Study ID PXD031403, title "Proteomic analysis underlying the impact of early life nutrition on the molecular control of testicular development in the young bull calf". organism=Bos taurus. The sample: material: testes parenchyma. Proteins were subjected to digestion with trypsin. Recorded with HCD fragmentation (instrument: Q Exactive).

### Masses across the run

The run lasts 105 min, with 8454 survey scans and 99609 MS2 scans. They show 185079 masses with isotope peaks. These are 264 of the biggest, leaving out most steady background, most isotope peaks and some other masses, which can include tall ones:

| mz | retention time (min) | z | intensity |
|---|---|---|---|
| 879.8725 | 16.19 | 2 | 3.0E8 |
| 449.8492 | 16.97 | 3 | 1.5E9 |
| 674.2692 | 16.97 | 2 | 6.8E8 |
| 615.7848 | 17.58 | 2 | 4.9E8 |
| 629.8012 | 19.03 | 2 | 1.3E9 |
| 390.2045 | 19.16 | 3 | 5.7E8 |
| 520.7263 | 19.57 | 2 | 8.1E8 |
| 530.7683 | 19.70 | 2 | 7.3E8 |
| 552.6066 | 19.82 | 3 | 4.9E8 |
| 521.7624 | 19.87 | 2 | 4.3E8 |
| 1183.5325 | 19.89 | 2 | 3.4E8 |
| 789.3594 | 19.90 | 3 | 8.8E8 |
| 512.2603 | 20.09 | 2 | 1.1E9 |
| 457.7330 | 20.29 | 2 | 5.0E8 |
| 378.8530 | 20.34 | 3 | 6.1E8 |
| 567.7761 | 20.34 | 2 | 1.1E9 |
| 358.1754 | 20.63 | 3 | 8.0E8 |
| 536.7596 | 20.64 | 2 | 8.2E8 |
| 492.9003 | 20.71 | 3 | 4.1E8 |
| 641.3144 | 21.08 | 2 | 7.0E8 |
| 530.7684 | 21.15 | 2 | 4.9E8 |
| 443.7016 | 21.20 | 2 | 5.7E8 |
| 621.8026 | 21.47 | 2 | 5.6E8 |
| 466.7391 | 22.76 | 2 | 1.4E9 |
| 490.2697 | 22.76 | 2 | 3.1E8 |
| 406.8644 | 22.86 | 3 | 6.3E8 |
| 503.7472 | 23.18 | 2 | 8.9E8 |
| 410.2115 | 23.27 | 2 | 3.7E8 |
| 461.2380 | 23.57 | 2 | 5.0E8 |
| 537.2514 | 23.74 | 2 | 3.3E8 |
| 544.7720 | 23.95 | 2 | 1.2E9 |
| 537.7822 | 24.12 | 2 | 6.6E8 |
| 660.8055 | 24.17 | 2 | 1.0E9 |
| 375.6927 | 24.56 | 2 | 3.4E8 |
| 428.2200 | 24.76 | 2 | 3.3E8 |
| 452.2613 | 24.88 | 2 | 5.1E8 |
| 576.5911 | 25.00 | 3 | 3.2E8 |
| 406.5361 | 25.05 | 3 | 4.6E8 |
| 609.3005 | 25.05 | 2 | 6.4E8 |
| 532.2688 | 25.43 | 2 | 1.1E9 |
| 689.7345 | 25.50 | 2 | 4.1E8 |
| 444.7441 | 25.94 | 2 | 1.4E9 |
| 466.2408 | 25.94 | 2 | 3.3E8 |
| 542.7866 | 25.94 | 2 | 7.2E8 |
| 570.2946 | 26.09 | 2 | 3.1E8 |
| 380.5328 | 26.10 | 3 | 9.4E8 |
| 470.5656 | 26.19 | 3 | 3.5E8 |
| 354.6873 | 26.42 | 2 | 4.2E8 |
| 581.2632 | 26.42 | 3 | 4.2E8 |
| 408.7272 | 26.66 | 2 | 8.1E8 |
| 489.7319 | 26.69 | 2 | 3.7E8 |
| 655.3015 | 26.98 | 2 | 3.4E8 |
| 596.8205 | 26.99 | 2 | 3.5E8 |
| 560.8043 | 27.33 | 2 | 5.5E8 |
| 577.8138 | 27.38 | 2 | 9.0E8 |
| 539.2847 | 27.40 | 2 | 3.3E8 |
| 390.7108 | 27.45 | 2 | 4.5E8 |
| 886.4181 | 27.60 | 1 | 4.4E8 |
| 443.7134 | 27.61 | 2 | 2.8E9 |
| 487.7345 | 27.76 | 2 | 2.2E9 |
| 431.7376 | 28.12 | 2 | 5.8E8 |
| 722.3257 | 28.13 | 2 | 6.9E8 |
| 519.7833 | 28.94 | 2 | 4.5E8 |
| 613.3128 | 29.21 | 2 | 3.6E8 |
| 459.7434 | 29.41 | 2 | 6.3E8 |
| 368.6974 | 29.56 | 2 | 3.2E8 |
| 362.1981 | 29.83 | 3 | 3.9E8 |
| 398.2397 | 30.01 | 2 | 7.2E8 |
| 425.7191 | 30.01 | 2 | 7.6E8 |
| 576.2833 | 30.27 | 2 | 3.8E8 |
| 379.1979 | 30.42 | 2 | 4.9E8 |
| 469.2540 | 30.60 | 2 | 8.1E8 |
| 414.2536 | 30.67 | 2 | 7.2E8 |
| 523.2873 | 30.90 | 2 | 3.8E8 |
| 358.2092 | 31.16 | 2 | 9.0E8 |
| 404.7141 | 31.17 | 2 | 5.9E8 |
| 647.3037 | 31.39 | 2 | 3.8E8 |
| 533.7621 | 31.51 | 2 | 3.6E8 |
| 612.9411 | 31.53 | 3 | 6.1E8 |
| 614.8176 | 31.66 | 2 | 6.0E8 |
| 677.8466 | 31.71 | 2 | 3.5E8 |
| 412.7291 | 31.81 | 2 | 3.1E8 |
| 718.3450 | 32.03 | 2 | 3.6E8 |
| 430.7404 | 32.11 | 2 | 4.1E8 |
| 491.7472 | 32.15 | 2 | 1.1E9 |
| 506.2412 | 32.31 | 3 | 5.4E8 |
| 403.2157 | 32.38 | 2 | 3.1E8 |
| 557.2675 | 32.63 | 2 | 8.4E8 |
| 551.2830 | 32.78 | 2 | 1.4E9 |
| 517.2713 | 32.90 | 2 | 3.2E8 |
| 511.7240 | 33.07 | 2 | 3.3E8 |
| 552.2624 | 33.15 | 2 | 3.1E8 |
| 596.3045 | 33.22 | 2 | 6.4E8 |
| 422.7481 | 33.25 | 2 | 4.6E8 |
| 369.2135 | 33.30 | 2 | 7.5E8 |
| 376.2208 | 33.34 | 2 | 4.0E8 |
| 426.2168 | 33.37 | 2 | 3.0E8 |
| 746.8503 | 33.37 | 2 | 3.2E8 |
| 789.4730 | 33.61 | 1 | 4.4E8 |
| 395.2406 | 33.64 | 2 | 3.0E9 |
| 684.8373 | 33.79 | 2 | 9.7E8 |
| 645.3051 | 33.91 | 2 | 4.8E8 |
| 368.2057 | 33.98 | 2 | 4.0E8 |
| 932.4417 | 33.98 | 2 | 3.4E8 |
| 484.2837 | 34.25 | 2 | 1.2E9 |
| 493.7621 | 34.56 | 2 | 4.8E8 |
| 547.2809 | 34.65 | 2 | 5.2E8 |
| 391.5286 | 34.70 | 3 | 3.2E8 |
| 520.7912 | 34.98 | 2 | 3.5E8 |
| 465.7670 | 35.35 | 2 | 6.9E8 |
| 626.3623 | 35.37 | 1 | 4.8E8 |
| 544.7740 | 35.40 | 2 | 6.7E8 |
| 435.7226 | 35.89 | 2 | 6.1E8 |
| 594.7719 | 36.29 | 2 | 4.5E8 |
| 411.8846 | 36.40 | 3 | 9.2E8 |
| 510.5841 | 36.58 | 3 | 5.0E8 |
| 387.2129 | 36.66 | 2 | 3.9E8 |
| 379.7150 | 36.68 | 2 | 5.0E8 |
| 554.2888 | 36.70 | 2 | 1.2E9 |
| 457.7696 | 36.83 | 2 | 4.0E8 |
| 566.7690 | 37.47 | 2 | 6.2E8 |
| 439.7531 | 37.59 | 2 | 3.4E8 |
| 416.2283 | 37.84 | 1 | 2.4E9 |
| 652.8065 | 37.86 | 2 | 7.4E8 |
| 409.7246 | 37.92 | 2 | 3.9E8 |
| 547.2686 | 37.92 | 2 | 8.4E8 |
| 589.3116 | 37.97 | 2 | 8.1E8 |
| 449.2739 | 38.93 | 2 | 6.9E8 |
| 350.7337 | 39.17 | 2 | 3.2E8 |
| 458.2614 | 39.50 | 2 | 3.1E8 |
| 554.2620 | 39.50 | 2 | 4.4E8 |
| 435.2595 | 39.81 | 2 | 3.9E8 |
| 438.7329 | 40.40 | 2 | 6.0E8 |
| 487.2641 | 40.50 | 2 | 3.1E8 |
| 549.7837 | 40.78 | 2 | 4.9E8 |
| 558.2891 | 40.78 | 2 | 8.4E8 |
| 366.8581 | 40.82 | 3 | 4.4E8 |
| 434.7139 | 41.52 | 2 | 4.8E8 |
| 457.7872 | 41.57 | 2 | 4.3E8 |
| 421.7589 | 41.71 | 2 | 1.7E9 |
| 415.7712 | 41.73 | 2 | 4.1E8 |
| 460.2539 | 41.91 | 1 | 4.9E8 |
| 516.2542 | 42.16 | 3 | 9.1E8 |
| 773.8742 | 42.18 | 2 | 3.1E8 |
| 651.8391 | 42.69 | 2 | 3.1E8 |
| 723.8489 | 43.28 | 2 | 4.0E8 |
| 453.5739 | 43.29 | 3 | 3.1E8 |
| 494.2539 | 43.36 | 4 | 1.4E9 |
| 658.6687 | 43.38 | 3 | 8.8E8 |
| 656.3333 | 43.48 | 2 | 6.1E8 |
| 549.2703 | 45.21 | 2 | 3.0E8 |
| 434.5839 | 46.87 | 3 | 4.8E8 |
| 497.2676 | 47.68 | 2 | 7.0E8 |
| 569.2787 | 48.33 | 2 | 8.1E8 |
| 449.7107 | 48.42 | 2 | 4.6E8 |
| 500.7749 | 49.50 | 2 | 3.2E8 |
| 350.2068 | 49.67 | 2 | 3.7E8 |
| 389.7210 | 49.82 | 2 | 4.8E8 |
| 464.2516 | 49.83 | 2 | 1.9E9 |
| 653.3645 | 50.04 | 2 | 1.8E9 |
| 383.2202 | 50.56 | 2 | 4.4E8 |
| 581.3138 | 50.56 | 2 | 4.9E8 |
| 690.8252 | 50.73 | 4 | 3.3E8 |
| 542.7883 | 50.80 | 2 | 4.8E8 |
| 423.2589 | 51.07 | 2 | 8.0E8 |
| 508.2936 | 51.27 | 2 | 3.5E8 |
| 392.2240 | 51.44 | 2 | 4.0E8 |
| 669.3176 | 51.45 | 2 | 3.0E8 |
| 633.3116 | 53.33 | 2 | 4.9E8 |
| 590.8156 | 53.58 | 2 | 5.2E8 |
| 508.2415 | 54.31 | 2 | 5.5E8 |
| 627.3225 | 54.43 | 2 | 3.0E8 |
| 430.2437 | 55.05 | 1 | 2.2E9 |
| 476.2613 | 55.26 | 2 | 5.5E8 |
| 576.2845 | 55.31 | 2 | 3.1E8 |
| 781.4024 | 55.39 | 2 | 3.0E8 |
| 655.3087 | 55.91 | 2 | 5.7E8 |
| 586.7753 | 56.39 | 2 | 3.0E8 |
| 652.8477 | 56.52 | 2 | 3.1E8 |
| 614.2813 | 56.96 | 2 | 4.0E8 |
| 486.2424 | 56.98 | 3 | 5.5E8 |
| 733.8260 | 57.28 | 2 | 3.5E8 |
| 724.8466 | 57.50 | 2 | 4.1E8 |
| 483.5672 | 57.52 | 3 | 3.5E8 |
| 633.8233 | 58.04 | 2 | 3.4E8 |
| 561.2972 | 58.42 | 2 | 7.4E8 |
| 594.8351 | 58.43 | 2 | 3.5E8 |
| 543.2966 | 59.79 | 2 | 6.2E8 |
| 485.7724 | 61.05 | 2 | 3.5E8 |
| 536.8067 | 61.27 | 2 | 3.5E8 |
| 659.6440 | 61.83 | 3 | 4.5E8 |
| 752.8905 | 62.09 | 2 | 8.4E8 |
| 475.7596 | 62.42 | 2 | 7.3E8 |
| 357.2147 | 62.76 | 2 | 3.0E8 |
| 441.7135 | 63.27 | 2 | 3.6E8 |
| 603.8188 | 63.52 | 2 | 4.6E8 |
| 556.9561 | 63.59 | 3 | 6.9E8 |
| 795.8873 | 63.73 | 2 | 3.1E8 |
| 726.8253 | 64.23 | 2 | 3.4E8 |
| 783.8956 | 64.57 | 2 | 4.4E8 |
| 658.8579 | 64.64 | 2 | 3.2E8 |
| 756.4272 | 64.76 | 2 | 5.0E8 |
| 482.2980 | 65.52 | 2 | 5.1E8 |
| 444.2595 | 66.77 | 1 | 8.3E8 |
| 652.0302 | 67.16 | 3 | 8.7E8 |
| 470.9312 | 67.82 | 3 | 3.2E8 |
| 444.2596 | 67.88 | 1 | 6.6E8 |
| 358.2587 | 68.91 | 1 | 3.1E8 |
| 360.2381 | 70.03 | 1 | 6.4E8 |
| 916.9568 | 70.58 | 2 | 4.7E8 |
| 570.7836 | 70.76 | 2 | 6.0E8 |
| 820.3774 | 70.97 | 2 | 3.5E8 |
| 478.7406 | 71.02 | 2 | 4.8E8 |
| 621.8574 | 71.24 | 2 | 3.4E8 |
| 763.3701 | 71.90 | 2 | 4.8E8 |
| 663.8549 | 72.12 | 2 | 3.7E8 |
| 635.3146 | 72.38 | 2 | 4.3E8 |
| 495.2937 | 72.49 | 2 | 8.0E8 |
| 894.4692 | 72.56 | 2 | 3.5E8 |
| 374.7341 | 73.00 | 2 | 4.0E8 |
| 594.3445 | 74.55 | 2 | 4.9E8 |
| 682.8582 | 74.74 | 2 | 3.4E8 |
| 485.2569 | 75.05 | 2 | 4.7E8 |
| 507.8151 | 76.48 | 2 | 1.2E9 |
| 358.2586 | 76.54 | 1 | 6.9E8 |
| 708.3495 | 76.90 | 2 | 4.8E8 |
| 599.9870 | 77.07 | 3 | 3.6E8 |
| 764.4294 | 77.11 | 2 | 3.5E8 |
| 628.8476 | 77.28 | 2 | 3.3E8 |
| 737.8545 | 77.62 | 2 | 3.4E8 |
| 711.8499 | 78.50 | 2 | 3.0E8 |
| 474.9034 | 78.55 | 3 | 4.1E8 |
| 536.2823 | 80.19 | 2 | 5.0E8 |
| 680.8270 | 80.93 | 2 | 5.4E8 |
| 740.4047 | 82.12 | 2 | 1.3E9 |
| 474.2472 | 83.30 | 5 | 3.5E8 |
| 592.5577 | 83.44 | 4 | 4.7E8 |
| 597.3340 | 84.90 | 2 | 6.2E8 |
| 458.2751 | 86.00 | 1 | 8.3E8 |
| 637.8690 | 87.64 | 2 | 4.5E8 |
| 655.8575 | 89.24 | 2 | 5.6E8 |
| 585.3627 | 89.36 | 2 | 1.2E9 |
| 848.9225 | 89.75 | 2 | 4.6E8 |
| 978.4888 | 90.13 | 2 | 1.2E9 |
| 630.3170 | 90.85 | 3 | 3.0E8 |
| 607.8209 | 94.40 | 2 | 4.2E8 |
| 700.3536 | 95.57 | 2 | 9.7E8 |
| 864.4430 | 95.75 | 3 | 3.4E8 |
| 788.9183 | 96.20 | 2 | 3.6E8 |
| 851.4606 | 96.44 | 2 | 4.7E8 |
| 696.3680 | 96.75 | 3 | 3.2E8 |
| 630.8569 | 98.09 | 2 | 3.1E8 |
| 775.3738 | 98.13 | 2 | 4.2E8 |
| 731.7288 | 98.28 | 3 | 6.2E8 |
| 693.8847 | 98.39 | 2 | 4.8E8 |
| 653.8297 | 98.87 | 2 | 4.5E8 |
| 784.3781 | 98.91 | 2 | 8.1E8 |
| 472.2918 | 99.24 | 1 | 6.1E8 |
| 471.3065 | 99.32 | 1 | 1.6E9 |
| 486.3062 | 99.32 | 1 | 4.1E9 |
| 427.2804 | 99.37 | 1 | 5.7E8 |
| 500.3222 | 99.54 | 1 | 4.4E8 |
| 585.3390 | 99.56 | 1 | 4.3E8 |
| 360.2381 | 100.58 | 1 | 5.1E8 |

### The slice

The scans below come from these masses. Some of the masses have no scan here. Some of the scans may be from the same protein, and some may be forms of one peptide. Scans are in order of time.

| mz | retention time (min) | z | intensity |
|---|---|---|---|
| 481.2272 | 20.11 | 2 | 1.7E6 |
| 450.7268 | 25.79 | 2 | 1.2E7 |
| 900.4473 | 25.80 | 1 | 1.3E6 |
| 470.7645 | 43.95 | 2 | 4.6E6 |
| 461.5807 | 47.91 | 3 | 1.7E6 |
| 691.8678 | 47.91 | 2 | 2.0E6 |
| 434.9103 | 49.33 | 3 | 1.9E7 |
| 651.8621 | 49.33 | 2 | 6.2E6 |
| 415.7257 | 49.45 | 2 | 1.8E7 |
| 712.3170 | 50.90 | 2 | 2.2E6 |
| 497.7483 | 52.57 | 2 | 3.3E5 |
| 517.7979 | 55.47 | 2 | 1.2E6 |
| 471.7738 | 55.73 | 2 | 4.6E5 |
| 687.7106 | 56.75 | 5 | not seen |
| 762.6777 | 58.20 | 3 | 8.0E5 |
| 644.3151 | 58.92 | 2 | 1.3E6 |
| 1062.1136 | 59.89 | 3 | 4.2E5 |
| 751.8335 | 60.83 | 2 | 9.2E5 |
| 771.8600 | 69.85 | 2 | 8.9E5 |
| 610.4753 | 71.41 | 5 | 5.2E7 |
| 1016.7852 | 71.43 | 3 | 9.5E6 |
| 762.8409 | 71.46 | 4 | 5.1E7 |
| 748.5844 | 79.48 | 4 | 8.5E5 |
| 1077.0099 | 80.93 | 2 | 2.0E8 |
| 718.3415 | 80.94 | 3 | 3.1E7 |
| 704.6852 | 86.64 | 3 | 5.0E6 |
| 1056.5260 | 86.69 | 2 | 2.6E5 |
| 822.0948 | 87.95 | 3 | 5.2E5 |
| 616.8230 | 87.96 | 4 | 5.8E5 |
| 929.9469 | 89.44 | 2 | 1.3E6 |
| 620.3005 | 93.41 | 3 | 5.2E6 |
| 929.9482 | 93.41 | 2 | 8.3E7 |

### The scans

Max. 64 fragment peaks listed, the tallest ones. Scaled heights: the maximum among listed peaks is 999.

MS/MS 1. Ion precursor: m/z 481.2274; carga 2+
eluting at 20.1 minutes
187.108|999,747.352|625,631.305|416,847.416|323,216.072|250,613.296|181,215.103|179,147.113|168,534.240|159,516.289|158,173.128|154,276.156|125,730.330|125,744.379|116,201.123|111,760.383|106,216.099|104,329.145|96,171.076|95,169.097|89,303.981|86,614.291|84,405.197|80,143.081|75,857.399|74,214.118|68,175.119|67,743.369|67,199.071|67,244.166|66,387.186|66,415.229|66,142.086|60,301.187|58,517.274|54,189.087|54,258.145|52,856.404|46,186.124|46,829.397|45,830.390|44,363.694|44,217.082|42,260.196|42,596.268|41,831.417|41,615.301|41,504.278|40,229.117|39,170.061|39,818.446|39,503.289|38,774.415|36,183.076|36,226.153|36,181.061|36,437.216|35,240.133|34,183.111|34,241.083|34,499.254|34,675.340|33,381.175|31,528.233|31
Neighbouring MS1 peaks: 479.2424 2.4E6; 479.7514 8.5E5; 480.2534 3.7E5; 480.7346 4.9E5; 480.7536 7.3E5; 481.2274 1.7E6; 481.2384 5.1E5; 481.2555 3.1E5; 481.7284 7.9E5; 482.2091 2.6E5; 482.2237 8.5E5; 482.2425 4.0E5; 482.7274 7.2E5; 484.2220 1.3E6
Fragment annotation: a2 at 187.11, y6 at 747.35, b2 at 215.10, y1 at 147.11, y4 at 534.24, y2 at 276.16, y6-NH3 at 730.33, int. VE-CO at 201.12, b3 at 329.15, y3 at 405.20, int. VN at 214.12, y3-H2O at 387.19, y2-H2O at 258.15, int. VN-CO at 186.12, y7-NH3 at 829.40, y5-H2O at 615.30, int. VE at 229.12
Possible identities:
1. DVNVEEEK: 99%
Probable second peptide in the scan: ESLDTNGPK (2+), giving b2 at 217.08, y2 at 244.17, y3 at 301.19, y4 at 415.23, y6 at 631.31, y8 at 831.42

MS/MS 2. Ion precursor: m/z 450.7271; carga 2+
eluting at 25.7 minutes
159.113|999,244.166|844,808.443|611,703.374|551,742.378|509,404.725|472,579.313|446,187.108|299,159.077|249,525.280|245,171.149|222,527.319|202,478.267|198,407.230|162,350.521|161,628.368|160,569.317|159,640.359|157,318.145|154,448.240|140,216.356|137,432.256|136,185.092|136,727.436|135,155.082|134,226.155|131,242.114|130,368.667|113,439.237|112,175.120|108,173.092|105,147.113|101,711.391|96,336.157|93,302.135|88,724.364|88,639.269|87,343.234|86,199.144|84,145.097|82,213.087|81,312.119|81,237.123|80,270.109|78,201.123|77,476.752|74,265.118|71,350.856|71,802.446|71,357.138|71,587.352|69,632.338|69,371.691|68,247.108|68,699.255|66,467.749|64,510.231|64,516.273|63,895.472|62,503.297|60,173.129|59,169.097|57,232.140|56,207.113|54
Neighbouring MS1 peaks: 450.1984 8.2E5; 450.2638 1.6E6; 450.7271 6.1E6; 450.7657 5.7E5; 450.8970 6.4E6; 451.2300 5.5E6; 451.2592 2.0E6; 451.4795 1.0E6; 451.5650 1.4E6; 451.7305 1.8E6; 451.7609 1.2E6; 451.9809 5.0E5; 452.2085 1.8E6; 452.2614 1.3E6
Fragment annotation: y2 at 244.17, y6 at 742.38, y5 at 579.31, b2 at 159.08, y4 at 478.27, y3 at 407.23, int. AYT-H2O at 318.15, y2-H2O at 226.16, y1 at 147.11, int. AYT at 336.16, y6-H2O at 724.36, y6^2 at 371.69
Possible identities:
1. SAYTAYPK: 99%
Probable second peptide in the scan: SVDPGSPAAHSGLR (3+), giving y1 at 175.12, b2 at 187.11, b3 at 302.14, y4 at 432.26, y5 at 569.32, y7 at 711.39, y8 at 808.44, y9 at 895.47

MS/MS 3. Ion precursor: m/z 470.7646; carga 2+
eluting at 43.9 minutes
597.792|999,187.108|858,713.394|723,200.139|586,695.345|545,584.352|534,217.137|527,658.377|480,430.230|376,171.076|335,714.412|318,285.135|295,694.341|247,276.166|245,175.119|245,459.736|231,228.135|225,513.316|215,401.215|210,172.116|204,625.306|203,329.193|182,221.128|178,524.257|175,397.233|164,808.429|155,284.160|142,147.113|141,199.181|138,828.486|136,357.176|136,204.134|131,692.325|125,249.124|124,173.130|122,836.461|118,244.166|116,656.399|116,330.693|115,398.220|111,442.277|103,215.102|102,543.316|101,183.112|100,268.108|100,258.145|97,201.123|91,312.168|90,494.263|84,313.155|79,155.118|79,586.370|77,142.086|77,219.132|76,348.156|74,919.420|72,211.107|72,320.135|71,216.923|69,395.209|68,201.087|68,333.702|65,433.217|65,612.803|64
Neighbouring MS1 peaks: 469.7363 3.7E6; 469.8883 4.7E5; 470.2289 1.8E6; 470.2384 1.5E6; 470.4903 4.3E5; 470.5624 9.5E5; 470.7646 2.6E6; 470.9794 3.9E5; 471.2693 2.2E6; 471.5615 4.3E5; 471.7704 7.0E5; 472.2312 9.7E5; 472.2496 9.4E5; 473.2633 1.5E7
Fragment annotation: y7 at 713.39, a2 at 200.14, y6 at 584.35, y1 at 175.12, b2 at 228.14, y5 at 513.32, y3 at 329.19, b3 at 357.18, y4 at 442.28, y3-NH3 at 312.17, b2-NH3 at 211.11
Possible identities:
1. NLEAALPGR: 99%

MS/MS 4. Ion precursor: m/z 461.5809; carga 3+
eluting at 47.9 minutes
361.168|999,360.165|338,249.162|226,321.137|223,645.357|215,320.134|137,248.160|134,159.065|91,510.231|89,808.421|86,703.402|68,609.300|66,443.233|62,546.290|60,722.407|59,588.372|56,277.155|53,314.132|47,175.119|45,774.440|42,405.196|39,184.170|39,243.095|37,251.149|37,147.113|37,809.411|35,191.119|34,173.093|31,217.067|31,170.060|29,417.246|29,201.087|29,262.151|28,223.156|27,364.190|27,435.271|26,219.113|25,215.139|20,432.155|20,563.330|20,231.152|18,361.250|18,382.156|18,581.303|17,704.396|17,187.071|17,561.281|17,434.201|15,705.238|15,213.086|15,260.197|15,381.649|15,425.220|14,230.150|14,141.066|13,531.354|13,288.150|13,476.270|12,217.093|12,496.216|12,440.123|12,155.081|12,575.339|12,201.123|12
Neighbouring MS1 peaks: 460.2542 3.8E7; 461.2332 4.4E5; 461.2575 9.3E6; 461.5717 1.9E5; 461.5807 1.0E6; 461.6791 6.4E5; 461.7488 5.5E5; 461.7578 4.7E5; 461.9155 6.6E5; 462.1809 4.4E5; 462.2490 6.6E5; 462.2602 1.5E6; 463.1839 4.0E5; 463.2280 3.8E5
Fragment annotation: b5 at 510.23, y7 at 703.40, b6 at 609.30, y6 at 588.37, y8 at 774.44, b2 at 251.15, y1 at 147.11, a2 at 223.16, y3 at 361.25, a6 at 581.30, y2 at 260.20, y5 at 531.35
Possible identities:
1. HISDGVADGGLTLK: 90%

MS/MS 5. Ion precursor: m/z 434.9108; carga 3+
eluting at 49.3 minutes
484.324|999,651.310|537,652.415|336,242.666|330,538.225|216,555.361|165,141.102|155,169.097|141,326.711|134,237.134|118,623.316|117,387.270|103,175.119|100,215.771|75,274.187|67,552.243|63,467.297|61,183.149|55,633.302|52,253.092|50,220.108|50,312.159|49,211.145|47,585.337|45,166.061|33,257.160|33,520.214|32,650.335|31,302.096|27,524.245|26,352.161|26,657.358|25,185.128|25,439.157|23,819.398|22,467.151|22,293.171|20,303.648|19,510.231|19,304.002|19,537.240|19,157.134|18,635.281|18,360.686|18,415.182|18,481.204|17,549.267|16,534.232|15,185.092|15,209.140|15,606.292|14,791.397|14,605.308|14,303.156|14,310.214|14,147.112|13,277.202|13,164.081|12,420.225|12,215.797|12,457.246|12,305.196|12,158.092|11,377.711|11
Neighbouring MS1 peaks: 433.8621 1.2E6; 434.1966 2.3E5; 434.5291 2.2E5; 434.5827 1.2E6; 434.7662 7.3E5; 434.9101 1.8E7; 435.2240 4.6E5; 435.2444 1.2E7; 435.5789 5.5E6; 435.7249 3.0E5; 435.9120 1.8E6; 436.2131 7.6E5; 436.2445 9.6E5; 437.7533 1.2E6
Fragment annotation: y4 at 484.32, b6 at 651.31, y6 at 652.42, y4^2 at 242.67, b5 at 538.23, y5 at 555.36, int. PA-CO at 141.10, int. PA at 169.10, y6^2 at 326.71, b2 at 237.13, a6 at 623.32, y3 at 387.27, y1 at 175.12, y2 at 274.19, y4-NH3 at 467.30, int. LP-CO at 183.15, b6-H2O at 633.30, int. HN[+0.9840] at 253.09, int. LP at 211.15, y2-NH3 at 257.16, b5-H2O at 520.21, int. N[+0.9840]EG at 302.10, b3 at 352.16, int. HN[+0.9840]EG at 439.16, b8 at 819.40, a5 at 510.23, int. N[+0.9840]EGL at 415.18, b4 at 481.20, a2 at 209.14, int. PIV at 310.21, y1-NH3 at 158.09
Possible identities:
1. VHN[+0.9840]EGLPAPIVR: 99%

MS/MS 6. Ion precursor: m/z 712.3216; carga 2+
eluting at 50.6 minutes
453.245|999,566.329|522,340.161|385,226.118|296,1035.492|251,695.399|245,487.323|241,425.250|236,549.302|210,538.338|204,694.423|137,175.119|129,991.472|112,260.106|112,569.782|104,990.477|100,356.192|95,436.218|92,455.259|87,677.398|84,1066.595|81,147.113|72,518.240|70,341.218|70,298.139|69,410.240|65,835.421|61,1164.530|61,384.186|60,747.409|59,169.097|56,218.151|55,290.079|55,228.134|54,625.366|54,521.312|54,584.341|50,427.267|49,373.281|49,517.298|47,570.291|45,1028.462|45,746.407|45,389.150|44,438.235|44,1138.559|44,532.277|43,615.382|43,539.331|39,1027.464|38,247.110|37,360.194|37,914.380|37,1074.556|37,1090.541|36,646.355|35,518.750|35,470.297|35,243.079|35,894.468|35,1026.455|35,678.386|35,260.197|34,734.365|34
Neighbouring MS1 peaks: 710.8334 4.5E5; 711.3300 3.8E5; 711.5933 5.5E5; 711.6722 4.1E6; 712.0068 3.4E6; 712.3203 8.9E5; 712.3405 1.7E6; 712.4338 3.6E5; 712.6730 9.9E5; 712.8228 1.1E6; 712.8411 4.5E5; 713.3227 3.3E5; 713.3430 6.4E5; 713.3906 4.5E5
Fragment annotation: y8 at 1035.49, b2 at 260.11, y1 at 147.11, y9 at 1164.53, b3 at 389.15
Possible identities:
1. VC[+57.0215]EPC[+57.0215]FEQLNK: 90%

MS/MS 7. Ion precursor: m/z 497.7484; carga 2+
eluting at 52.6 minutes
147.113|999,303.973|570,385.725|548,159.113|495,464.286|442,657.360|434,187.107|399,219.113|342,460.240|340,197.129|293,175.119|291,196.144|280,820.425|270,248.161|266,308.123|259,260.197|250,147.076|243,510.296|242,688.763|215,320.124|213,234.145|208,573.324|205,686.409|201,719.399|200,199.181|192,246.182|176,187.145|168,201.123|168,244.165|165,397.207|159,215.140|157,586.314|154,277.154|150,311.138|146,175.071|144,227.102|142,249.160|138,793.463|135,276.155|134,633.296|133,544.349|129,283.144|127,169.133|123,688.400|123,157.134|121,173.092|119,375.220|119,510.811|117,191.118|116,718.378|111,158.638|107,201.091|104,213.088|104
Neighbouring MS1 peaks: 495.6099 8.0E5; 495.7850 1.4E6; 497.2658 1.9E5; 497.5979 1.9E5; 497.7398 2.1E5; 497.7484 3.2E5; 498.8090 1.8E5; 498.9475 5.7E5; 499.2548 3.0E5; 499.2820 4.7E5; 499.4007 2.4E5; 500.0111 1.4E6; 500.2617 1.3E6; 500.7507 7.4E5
Fragment annotation: y1 at 147.11, y5 at 657.36, y6 at 820.43, a2 at 147.08, y4 at 510.30, b3-H2O at 320.12, y2 at 234.15, y3 at 397.21, b2 at 175.07
Possible identities:
1. SSYFLYSK: 99%

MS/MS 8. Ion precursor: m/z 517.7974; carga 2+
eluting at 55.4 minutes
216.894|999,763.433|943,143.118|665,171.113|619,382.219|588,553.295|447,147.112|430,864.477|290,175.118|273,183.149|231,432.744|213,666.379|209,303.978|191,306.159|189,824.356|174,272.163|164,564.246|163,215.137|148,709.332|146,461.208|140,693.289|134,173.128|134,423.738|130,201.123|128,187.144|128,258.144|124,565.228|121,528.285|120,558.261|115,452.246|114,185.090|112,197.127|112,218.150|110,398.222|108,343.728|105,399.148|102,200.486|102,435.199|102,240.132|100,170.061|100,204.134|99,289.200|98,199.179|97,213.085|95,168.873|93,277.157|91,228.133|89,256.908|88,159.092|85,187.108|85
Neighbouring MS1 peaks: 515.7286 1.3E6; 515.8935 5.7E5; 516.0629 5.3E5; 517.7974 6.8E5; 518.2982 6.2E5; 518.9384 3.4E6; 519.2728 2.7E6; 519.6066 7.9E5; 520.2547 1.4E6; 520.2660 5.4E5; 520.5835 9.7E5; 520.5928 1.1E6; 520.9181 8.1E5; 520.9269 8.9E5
Fragment annotation: y7 at 763.43, a2 at 143.12, b2 at 171.11, y7^2 at 382.22, y5 at 553.30, y1 at 147.11, y8 at 864.48, y8^2 at 432.74, y6 at 666.38, b3 at 272.16, int. IT at 215.14, y8-H2O^2 at 423.74, y2-NH3 at 201.12, int. IT-CO at 187.14, y4 at 452.25, int. IT-H2O at 197.13, y2 at 218.15
Possible identities:
1. AVTPITSFAK: 99%

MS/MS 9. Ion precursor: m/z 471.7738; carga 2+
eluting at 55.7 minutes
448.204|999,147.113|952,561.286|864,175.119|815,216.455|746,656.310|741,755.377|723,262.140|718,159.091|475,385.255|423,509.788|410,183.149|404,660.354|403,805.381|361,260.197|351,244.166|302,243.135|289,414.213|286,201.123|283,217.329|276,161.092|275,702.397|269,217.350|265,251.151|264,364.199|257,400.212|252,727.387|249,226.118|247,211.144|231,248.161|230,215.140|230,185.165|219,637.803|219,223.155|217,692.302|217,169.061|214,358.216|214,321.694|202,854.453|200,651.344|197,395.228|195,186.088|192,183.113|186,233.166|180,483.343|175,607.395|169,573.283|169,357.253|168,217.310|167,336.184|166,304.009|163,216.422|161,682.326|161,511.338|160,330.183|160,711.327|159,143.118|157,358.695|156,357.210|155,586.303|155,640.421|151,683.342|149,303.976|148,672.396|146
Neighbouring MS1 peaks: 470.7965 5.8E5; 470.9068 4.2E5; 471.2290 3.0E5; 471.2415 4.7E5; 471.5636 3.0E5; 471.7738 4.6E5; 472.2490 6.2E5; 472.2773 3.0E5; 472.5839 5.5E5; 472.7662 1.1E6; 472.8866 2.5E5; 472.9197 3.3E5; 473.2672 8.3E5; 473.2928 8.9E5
Fragment annotation: y1 at 147.11, y2 at 260.20, a2 at 161.09, y5 at 607.40, y3 at 357.25, b5 at 586.30, b6 at 683.34
Possible identities:
1. STFHLPLK: 90%

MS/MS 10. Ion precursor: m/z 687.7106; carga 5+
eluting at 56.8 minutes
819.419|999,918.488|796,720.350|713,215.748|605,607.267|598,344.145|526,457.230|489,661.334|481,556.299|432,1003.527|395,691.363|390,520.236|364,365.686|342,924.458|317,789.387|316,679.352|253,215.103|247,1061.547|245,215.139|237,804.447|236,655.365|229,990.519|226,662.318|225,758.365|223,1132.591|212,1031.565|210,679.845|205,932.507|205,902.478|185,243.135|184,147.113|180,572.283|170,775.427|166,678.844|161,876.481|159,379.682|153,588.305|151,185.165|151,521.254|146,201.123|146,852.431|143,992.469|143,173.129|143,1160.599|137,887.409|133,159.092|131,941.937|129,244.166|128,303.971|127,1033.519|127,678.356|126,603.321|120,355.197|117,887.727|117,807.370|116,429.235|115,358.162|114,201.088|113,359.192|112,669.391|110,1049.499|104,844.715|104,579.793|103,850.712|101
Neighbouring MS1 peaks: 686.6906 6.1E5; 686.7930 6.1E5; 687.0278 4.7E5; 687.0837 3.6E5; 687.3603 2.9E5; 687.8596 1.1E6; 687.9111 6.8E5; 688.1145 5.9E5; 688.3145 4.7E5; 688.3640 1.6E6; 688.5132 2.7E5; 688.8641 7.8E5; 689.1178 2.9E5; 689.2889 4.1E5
Fragment annotation: b2 at 215.10, b6 at 758.37, y1 at 147.11, b5 at 572.28, b6^2 at 379.68, y16^2 at 992.47, Imm-W at 159.09, y15^2 at 941.94, y20^3 at 807.37, y3-NH3 at 359.19
Possible identities:
1. VDRNSWQEGDTYTC[+57.0215]VVM[+15.9949]HEALHNHYTQK: 90%
Probable second peptide in the scan: VDEIVVLSGDNSK (2+), giving b3 at 344.15, b4 at 457.23, y5 at 520.24, b5 at 556.30, y6 at 607.27, b6 at 655.37, y7 at 720.35, y8 at 819.42, y9 at 918.49

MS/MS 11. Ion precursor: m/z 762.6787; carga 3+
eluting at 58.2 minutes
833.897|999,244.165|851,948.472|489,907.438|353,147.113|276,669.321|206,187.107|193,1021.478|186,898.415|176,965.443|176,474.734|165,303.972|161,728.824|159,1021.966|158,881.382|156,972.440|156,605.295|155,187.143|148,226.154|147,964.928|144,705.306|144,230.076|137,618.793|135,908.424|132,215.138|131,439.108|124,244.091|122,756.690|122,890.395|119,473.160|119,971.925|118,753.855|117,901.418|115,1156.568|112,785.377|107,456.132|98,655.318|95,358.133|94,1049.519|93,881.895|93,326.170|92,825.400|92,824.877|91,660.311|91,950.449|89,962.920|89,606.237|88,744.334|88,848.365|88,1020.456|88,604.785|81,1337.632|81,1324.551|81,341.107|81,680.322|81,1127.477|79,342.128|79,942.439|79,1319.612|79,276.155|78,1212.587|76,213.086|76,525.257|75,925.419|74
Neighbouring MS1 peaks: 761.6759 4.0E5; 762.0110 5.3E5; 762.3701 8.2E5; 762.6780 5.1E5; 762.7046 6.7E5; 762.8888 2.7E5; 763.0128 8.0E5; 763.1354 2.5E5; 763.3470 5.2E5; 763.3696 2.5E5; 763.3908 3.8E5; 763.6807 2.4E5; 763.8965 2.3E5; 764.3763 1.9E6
Fragment annotation: y14^2 at 833.90, y15^2 at 907.44, y1 at 147.11, y7 at 898.42, y12^2 at 728.82, y16^2 at 964.93, b2 at 230.08, b4 at 473.16, y13^2 at 785.38, b4-NH3 at 456.13, b3 at 358.13, int. PLD at 326.17, y14-NH3^2 at 825.40, y6-NH3 at 744.33, y17-NH3^2 at 1020.46, b3-NH3 at 341.11, y2 at 276.16, y10 at 1212.59
Possible identities:
1. DNQDFPLDENSLHQEEVEK: 99%

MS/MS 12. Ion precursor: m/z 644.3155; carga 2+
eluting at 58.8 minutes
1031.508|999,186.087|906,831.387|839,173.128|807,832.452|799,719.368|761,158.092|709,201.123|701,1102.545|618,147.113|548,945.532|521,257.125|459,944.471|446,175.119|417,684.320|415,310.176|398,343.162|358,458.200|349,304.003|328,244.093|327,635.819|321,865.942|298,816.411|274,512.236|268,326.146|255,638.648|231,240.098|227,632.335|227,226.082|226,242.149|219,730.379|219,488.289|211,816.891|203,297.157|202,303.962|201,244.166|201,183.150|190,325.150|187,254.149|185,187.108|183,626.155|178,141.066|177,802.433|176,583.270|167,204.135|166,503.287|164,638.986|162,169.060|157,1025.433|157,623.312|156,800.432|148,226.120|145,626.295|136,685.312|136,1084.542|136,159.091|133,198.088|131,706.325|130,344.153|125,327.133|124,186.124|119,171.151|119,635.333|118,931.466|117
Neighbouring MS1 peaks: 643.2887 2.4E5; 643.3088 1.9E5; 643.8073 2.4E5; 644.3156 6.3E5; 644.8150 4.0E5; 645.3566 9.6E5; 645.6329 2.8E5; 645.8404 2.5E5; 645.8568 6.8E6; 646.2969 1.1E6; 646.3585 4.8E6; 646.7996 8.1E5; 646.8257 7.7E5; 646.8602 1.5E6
Fragment annotation: y9 at 1031.51, b2 at 186.09, y7 at 831.39, a2 at 158.09, y10 at 1102.55, y1 at 147.11, b3 at 257.13, y8 at 944.47, y6 at 684.32, y2 at 310.18, y4 at 512.24, b4-H2O at 326.15, b3-NH3 at 240.10, y5 at 583.27, b2-NH3 at 169.06, y10-H2O at 1084.54, b4 at 344.15, b4-NH3 at 327.13
Possible identities:
1. NAASLFTASDYK: 99%

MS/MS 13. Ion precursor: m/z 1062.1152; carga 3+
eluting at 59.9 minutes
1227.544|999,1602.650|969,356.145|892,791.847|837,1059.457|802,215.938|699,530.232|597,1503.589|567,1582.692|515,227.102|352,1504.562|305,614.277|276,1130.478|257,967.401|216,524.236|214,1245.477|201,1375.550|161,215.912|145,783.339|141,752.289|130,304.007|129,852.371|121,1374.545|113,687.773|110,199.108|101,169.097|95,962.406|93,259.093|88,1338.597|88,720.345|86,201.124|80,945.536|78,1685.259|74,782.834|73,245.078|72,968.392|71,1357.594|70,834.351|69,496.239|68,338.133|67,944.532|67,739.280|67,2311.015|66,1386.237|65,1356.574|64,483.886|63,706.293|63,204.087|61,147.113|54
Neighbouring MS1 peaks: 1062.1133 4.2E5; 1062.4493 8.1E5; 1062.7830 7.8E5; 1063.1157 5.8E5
Fragment annotation: y12 at 1227.54, b13 at 1602.65, int. PEE at 356.15, y15^2 at 791.85, y10 at 1059.46, y10^2 at 530.23, b12 at 1503.59, y15 at 1582.69, int. PE at 227.10, y12^2 at 614.28, b9 at 1130.48, b8 at 967.40, int. PEEPA at 524.24, b10 at 1245.48, b11 13C at 1375.55, y15-NH3^2 at 783.34, b12^2 at 752.29, b7 at 852.37, b11 at 1374.55, b11^2 at 687.77, int. PE-CO at 199.11, int. PA at 169.10, y9 at 962.41, int. EE at 259.09, y13-H2O at 1338.60, a2 at 201.12, y15-H2O^2 at 782.83, int. DE at 245.08, y7 at 834.35, int. PEE-H2O at 338.13, b6 at 739.28, y13 at 1356.57, y6 at 706.29, y1 at 147.11
Possible identities:
1. DLDEHELDYDEEVPEEPAPGAQEDDAEK: 99%

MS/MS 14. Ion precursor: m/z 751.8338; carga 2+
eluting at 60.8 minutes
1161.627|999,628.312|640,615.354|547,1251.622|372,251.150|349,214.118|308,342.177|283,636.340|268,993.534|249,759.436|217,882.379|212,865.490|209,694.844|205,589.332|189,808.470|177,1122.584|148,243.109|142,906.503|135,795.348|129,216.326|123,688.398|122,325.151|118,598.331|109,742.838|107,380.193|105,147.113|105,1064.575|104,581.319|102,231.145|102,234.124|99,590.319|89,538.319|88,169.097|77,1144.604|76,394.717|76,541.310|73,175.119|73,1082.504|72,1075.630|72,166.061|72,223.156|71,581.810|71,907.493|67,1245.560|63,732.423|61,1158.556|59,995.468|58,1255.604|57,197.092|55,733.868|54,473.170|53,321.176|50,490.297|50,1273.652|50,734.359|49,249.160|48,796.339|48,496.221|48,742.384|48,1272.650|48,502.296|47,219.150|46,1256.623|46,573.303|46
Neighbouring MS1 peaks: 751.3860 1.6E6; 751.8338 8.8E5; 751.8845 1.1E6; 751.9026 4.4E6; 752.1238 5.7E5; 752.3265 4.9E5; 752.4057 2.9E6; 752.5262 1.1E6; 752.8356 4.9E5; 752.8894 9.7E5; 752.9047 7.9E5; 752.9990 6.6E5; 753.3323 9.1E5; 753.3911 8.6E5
Fragment annotation: y7 at 882.38, y6 at 795.35, precursor-H2O^2 at 742.84, y1 at 175.12, y9 at 1082.50, y10 at 1245.56, y8 at 995.47
Possible identities:
1. QEYSISPTDFC[+57.0215]R: 90%

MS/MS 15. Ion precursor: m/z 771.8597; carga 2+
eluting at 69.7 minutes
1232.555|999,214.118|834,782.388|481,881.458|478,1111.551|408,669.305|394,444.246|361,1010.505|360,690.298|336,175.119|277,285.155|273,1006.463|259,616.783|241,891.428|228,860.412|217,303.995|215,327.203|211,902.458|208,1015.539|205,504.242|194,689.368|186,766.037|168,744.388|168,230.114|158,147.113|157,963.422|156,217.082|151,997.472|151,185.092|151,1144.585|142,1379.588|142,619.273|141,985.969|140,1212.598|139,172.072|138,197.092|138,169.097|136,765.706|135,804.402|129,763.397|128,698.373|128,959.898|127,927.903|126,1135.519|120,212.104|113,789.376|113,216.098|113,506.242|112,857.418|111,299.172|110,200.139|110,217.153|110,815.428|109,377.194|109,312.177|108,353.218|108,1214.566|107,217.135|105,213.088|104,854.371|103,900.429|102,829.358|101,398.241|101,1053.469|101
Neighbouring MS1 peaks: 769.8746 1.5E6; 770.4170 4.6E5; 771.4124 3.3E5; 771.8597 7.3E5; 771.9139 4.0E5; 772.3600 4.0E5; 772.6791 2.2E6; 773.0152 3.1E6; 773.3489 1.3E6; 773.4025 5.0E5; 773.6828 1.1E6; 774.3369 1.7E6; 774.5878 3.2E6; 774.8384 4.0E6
Fragment annotation: y6 at 782.39, y7 at 881.46, y9 at 1111.55, y5 at 669.31, y8 at 1010.51, y1 at 175.12, b2 at 217.08, y10 at 1212.60, y4 at 506.24, y3 at 377.19
Possible identities:
1. TDNTTEVIYEAMR: 99%

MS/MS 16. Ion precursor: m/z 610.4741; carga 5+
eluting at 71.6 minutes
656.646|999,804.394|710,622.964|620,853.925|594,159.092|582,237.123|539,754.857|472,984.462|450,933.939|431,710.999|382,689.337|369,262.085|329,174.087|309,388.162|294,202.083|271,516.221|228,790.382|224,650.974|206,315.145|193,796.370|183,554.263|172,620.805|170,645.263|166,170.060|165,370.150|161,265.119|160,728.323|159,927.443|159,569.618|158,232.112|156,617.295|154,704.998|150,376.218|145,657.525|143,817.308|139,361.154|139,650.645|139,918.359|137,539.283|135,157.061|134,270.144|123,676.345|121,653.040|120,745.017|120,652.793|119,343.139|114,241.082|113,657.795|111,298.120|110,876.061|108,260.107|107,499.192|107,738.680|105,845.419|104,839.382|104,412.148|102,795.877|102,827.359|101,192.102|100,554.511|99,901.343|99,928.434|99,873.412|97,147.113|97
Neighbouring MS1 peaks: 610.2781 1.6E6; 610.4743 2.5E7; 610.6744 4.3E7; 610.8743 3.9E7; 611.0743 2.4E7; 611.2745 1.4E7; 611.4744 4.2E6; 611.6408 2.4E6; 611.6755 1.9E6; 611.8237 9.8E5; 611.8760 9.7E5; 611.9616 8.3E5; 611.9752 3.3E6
Fragment annotation: y16^3 at 656.65, y13^2 at 804.39, y15^3 at 622.96, y14^2 at 853.93, Imm-W at 159.09, int. TY-CO at 237.12, y12^2 at 754.86, y16^2 at 984.46, y15^2 at 933.94, y17^3 at 711.00, y11^2 at 689.34, int. TC[+57.0215] at 262.09, a2 at 174.09, b3 at 388.16, b2 at 202.08, b4 at 516.22, y6 at 790.38, int. WQ at 315.15, y10^2 at 620.81, b5 at 645.26, b3-H2O at 370.15, int. TY at 265.12, y7 at 927.44, y14^3 at 569.62, int. C[+57.0215]V-CO at 232.11, y3 at 376.22, b7 at 817.31, int. TC[+57.0215]V at 361.15, b8 at 918.36, y4 at 539.28, y4^2 at 270.14, y5 at 676.35, int. C[+57.0215]V at 260.11, b4-NH3 at 499.19, y14-NH3^2 at 845.42, y13-NH3^2 at 795.88, y1 at 147.11
Possible identities:
1. NSWQEGDTYTC[+57.0215]VVMHEALHNHYTQK: 99%

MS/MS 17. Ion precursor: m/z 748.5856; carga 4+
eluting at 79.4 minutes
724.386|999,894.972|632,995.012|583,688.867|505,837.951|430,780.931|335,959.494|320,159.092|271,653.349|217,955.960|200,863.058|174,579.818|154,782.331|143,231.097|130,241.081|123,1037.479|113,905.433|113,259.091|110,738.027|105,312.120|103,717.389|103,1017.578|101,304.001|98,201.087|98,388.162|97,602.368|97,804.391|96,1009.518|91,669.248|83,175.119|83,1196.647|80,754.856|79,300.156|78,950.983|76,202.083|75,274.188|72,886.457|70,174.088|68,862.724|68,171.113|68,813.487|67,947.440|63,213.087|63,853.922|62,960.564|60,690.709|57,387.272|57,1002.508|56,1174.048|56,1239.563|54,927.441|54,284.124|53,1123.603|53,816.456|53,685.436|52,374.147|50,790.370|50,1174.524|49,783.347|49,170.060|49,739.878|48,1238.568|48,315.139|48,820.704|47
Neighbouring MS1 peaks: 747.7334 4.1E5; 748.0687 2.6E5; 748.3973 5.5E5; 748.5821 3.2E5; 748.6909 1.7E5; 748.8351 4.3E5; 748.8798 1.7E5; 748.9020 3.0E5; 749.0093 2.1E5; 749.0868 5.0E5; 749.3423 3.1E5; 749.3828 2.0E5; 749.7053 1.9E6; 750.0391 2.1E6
Against scan 16, this peptide measures about 57.02 Da lighter. The peaks in common include that scan's b2, b3, y6, y7, y12^2, y13^2 and y14^2. Moved by the same mass, divided by the ion's charge: scan 16's y15^2 to 905.43, y16^2 to 955.96.
Fragment annotation: Imm-W at 159.09, y16^2 at 955.96, y17^2 at 1037.48, y15^2 at 905.43, b3 at 388.16, y13^2 at 804.39, y12^2 at 754.86, b2 at 202.08, a2 at 174.09, y16-NH3^2 at 947.44, y14^2 at 853.92, y20^2 at 1174.05, y7 at 927.44, y6 at 790.37, y21^2 at 1238.57
Possible identities:
1. NSWQEGDTYTCVVMHEALHNHYTQK: 99%

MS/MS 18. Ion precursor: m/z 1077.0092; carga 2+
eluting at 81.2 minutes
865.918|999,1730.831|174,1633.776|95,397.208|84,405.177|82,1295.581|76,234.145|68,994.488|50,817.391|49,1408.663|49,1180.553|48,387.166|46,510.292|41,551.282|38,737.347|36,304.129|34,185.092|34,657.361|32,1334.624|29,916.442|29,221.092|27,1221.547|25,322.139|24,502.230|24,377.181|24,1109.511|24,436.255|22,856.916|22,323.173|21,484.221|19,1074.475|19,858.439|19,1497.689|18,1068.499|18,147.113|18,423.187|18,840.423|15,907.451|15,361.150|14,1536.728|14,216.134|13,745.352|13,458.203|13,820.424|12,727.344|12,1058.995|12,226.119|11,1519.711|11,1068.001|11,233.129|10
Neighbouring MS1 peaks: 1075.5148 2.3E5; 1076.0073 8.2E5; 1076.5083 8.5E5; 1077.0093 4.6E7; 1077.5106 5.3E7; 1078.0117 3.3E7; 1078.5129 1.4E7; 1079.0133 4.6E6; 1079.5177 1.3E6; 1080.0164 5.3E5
Against scan 7, the neutral mass is about 1158.52 Da heavier. Shared peaks include scan 7's y1, y2, y3, y4, y5 and y6.
Fragment annotation: y15^2 at 865.92, y15 at 1730.83, y14 at 1633.78, y3 at 397.21, b4-H2O at 405.18, y11 at 1295.58, y2 at 234.15, y8 at 994.49, y14^2 at 817.39, y12 at 1408.66, y10 at 1180.55, y4 at 510.29, int. PPQLD at 551.28, b3-H2O at 304.13, y5 at 657.36, y16^2 at 916.44, b2 at 221.09, b3 at 322.14, b5-H2O at 502.23, y9 at 1109.51, int. PPQL at 436.26, y15-H2O^2 at 856.92, int. PPQ at 323.17, b8 at 858.44, precursor-NH3^2 at 1068.50, y1 at 147.11, b4 at 423.19, b8-H2O at 840.42, y7 at 907.45, y13 at 1536.73, y2-H2O at 216.13, b7 at 745.35, y6 at 820.42, b7-H2O at 727.34, int. PQ at 226.12, precursor-H2O^2 at 1068.00
Possible identities:
1. YGTTPPQLDADSSYFLYSK: 99%

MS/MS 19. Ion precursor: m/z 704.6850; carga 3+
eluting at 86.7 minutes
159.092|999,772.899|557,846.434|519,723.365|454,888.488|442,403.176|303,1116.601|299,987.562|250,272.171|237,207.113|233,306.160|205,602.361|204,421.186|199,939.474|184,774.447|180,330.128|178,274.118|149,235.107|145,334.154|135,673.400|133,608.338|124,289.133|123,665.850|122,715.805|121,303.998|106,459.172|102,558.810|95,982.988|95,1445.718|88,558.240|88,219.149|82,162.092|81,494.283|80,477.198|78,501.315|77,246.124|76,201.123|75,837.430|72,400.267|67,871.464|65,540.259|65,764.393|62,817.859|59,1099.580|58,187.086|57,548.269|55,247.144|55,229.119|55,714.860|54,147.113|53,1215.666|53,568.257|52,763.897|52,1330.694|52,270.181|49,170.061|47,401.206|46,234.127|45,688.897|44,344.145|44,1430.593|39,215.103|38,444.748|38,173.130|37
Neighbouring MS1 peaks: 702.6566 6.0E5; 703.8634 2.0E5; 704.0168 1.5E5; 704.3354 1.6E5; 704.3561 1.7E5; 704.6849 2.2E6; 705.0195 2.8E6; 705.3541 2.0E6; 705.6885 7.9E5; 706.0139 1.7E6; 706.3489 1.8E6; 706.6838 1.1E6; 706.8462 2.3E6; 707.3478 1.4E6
Fragment annotation: Imm-W at 159.09, y14^2 at 772.90, y15^2 at 846.43, y13^2 at 723.37, y8 at 888.49, b3-H2O at 403.18, y10 at 1116.60, y9 at 987.56, y2 at 272.17, a2 at 207.11, int. WF-CO at 306.16, y5 at 602.36, b3 at 421.19, y16^2 at 939.47, y7 at 774.45, int. VDD at 330.13, int. SW at 274.12, b2 at 235.11, int. WF at 334.15, y6 at 673.40, y11^2 at 608.34, y12^2 at 665.85, int. DDVE at 459.17, y17^2 at 982.99, y13 at 1445.72, int. FV-CO at 219.15, y9^2 at 494.28, int. FVDD at 477.20, y4 at 501.32, int. SW-CO at 246.12, int. VE-CO at 201.12, y15-H2O^2 at 837.43, y3 at 400.27, y8-NH3 at 871.46, a4 at 540.26, y14-NH3^2 at 764.39, y10-NH3 at 1099.58, int. FV at 247.14, int. VE at 229.12, y11 at 1215.67, b4 at 568.26, y14-H2O^2 at 763.90, y12 at 1330.69, int. DVE at 344.15, int. VD at 215.10, y8^2 at 444.75
Possible identities:
1. FSWFVDDVEVNTATTKPR: 99%

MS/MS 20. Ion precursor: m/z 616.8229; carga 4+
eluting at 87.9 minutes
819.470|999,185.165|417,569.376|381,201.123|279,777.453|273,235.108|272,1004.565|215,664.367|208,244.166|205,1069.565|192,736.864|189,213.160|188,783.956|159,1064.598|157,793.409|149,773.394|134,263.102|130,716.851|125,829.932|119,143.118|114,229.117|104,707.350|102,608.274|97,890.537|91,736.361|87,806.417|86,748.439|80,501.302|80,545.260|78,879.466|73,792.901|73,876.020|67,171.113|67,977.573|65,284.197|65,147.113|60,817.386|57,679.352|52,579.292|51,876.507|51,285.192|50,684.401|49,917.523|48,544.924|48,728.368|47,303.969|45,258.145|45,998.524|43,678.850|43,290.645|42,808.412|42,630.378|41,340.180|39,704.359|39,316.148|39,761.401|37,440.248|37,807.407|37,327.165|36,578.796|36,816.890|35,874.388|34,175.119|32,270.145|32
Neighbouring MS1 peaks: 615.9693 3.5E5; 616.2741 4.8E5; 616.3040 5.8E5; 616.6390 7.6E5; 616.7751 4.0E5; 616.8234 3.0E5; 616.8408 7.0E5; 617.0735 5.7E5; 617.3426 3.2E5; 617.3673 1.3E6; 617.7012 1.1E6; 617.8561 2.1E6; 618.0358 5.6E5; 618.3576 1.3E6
Fragment annotation: y13^2 at 773.39, y12^2 at 716.85, y14^2 at 829.93, b7 at 707.35, b6 at 608.27, b8 at 806.42, y15^2 at 879.47, y1 at 147.11, a7 at 679.35, y2-H2O at 258.15
Possible identities:
1. AGHDQVVVLLSDIRDVNVEEEK: 90%

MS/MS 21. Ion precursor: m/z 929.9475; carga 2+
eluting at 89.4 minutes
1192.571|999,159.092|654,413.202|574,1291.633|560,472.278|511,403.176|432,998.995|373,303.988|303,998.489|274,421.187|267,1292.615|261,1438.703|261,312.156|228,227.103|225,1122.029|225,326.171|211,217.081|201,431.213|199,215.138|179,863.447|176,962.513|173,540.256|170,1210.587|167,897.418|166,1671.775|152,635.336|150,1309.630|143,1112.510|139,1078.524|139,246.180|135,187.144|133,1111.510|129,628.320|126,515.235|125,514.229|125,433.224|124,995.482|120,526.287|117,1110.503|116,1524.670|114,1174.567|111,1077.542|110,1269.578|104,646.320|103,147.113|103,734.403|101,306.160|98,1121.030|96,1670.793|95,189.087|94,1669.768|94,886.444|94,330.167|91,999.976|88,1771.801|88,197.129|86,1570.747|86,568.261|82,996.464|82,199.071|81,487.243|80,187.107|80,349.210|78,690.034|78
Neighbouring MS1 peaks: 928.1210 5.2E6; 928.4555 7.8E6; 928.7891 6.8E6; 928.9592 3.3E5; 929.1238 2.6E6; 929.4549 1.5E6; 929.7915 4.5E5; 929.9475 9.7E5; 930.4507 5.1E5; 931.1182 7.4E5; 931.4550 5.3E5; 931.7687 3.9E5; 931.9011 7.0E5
Against scan 19, the neutral mass is about 253.15 Da lighter. The peaks in common include that scan's b3 and b4. Moved by the same mass: scan 19's y3 to 147.11 (y1 here), y5 to 349.21 (y3 here), y8 to 635.34 (y6 here), y9 to 734.40 (y7 here), y10 to 863.45 (y8 here).
Fragment annotation: y11 at 1192.57, Imm-W at 159.09, y12 at 1291.63, b3-H2O at 403.18, b3 at 421.19, y13 at 1438.70, y8 at 863.45, y9 at 962.51, y6 at 635.34, int. WFV at 433.22, y11-H2O at 1174.57, y10 at 1077.54, y12^2 at 646.32, y1 at 147.11, y7 at 734.40, b4 at 568.26, y3 at 349.21
Possible identities:
1. FSWFVDDVEVNTATTK: 99%

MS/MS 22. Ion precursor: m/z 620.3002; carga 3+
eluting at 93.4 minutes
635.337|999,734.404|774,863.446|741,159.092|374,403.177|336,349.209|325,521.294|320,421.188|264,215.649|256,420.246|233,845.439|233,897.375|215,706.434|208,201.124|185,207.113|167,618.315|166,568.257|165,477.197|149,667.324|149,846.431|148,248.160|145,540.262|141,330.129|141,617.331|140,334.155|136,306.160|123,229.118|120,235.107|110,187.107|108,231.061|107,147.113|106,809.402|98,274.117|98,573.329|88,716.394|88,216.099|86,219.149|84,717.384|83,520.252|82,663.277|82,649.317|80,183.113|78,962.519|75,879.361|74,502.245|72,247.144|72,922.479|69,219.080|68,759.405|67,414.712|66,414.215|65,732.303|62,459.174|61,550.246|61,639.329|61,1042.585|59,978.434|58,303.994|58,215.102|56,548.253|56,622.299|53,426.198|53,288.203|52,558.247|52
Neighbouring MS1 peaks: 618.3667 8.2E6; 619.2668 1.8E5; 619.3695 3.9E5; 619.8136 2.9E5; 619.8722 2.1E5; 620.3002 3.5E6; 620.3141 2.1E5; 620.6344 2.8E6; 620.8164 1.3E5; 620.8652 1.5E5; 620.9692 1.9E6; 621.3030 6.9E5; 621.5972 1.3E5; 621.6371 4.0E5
Same neutral mass as scan 21, in a different charge state, but 4 min later. Shared peaks include scan 21's b3, b4, y1, y3, y6, y7, y8 and y9.
Fragment annotation: y6 at 635.34, y7 at 734.40, y8 at 863.45, Imm-W at 159.09, b3-H2O at 403.18, y3 at 349.21, y5 at 521.29, b3 at 421.19, y4 at 420.25, y8-H2O at 845.44, b7 at 897.38, int. VE-CO at 201.12, a2 at 207.11, y6-NH3 at 618.32, b4 at 568.26, int. FVDD at 477.20, b5 at 667.32, y2 at 248.16, a4 at 540.26, int. VDD at 330.13, y6-H2O at 617.33, int. WF at 334.16, int. WF-CO at 306.16, int. VE at 229.12, b2 at 235.11, int. VD-CO at 187.11, int. DD at 231.06, y1 at 147.11, int. SW at 274.12, y7-H2O at 716.39, int. NT at 216.10, int. FV-CO at 219.15, y7-NH3 at 717.38, b5-H2O at 649.32, y9 at 962.52, b7-H2O at 879.36, int. FV at 247.14, int. DDVE at 459.17, b4-H2O at 550.25, a5 at 639.33, b8-H2O at 978.43, int. VD at 215.10, int. WFVD at 548.25
Possible identities:
1. FSWFVDDVEVNTATTK: 99%

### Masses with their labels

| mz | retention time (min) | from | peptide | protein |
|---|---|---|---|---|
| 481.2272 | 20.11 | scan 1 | DVNVEEEK | CYBC1 |
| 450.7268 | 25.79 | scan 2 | SAYTAYPK | HGS |
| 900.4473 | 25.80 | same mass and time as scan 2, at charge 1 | SAYTAYPK | HGS |
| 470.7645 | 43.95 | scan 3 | NLEAALPGR | MORF4L2 |
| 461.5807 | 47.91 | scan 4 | HISDGVADGGLTLK | RHOT1 |
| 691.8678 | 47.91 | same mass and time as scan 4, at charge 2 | HISDGVADGGLTLK | RHOT1 |
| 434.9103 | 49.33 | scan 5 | VHN[+0.9840]EGLPAPIVR | Ig-like domain-containing protein (A0A3Q1M3L6) |
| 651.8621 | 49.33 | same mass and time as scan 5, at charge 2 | VHN[+0.9840]EGLPAPIVR | Ig-like domain-containing protein (A0A3Q1M3L6) |
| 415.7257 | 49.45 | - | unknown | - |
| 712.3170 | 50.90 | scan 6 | VC[+57.0215]EPC[+57.0215]FEQLNK | HGS |
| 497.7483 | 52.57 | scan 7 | SSYFLYSK | Ig-like domain-containing protein (A0A3Q1M3L6) |
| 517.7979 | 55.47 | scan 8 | AVTPITSFAK | APPL2 |
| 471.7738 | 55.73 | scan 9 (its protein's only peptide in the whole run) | STFHLPLK | Protein PML (A6QQE3) (rests on one peptide) |
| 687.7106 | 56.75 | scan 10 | VDRNSWQEGDTYTC[+57.0215]VVM[+15.9949]HEALHNHYTQK | Ig-like domain-containing protein (A0A3Q1M3L6) |
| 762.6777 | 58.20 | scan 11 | DNQDFPLDENSLHQEEVEK | OXR1 |
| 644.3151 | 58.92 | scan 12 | NAASLFTASDYK | MORF4L2 |
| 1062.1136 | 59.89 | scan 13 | DLDEHELDYDEEVPEEPAPGAQEDDAEK | ZC3H18 |
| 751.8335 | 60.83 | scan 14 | QEYSISPTDFC[+57.0215]R | RHOT1 |
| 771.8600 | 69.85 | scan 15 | TDNTTEVIYEAMR | APPL2 |
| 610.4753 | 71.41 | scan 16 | NSWQEGDTYTC[+57.0215]VVMHEALHNHYTQK | Ig-like domain-containing protein (A0A3Q1M3L6) |
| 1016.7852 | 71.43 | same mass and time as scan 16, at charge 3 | NSWQEGDTYTC[+57.0215]VVMHEALHNHYTQK | Ig-like domain-containing protein (A0A3Q1M3L6) |
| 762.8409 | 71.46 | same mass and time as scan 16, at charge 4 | NSWQEGDTYTC[+57.0215]VVMHEALHNHYTQK | Ig-like domain-containing protein (A0A3Q1M3L6) |
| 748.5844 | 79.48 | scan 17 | NSWQEGDTYTCVVMHEALHNHYTQK | Ig-like domain-containing protein (A0A3Q1M3L6) |
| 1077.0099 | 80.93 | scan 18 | YGTTPPQLDADSSYFLYSK | Ig-like domain-containing protein (A0A3Q1M3L6) |
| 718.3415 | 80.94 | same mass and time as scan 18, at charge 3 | YGTTPPQLDADSSYFLYSK | Ig-like domain-containing protein (A0A3Q1M3L6) |
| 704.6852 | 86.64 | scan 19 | FSWFVDDVEVNTATTKPR | Ig-like domain-containing protein (A0A3Q1M3L6) |
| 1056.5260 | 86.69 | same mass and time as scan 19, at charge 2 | FSWFVDDVEVNTATTKPR | Ig-like domain-containing protein (A0A3Q1M3L6) |
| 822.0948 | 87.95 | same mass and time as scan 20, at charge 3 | AGHDQVVVLLSDIRDVNVEEEK | CYBC1 |
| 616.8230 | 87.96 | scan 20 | AGHDQVVVLLSDIRDVNVEEEK | CYBC1 |
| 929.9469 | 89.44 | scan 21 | FSWFVDDVEVNTATTK | Ig-like domain-containing protein (A0A3Q1M3L6) |
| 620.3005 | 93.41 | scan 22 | FSWFVDDVEVNTATTK | Ig-like domain-containing protein (A0A3Q1M3L6) |
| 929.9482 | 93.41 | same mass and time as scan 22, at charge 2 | FSWFVDDVEVNTATTK | Ig-like domain-containing protein (A0A3Q1M3L6) |

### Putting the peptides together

- Scans 1 and 20: 2 peptides of Cytochrome b-245 chaperone 1 (CYBC1, Q3SZM3). These scans cover residues 95-116 of its 187 residues.
- Scans 2 and 6: 2 peptides of Hepatocyte growth factor-regulated tyrosine kinase substrate (HGS, Q0V8S0). These scans cover residues 211-221 and 284-291 of its 777 residues.
- Scans 3 and 12: 2 peptides of Mortality factor 4-like protein 2 (MORF4L2, A6H7C1). These scans cover residues 49-57 and 265-276 of its 287 residues.
- Scans 4 and 14: 2 peptides of Mitochondrial Rho GTPase 1 (RHOT1, Q2HJF8). These scans cover residues 249-262 and 549-560 of its 631 residues.
- Scans 5, 7, 10, 16, 17, 18, 19, 21 and 22: 7 peptides of Ig-like domain-containing protein (A0A3Q1M3L6). These scans cover residues 181-198, 229-240, 299-317 and 320-347 of its 425 residues.
- Scans 8 and 15: 2 peptides of DCC-interacting protein 13-beta (APPL2, Q1RMW4). These scans cover residues 397-406 and 504-516 of its 662 residues.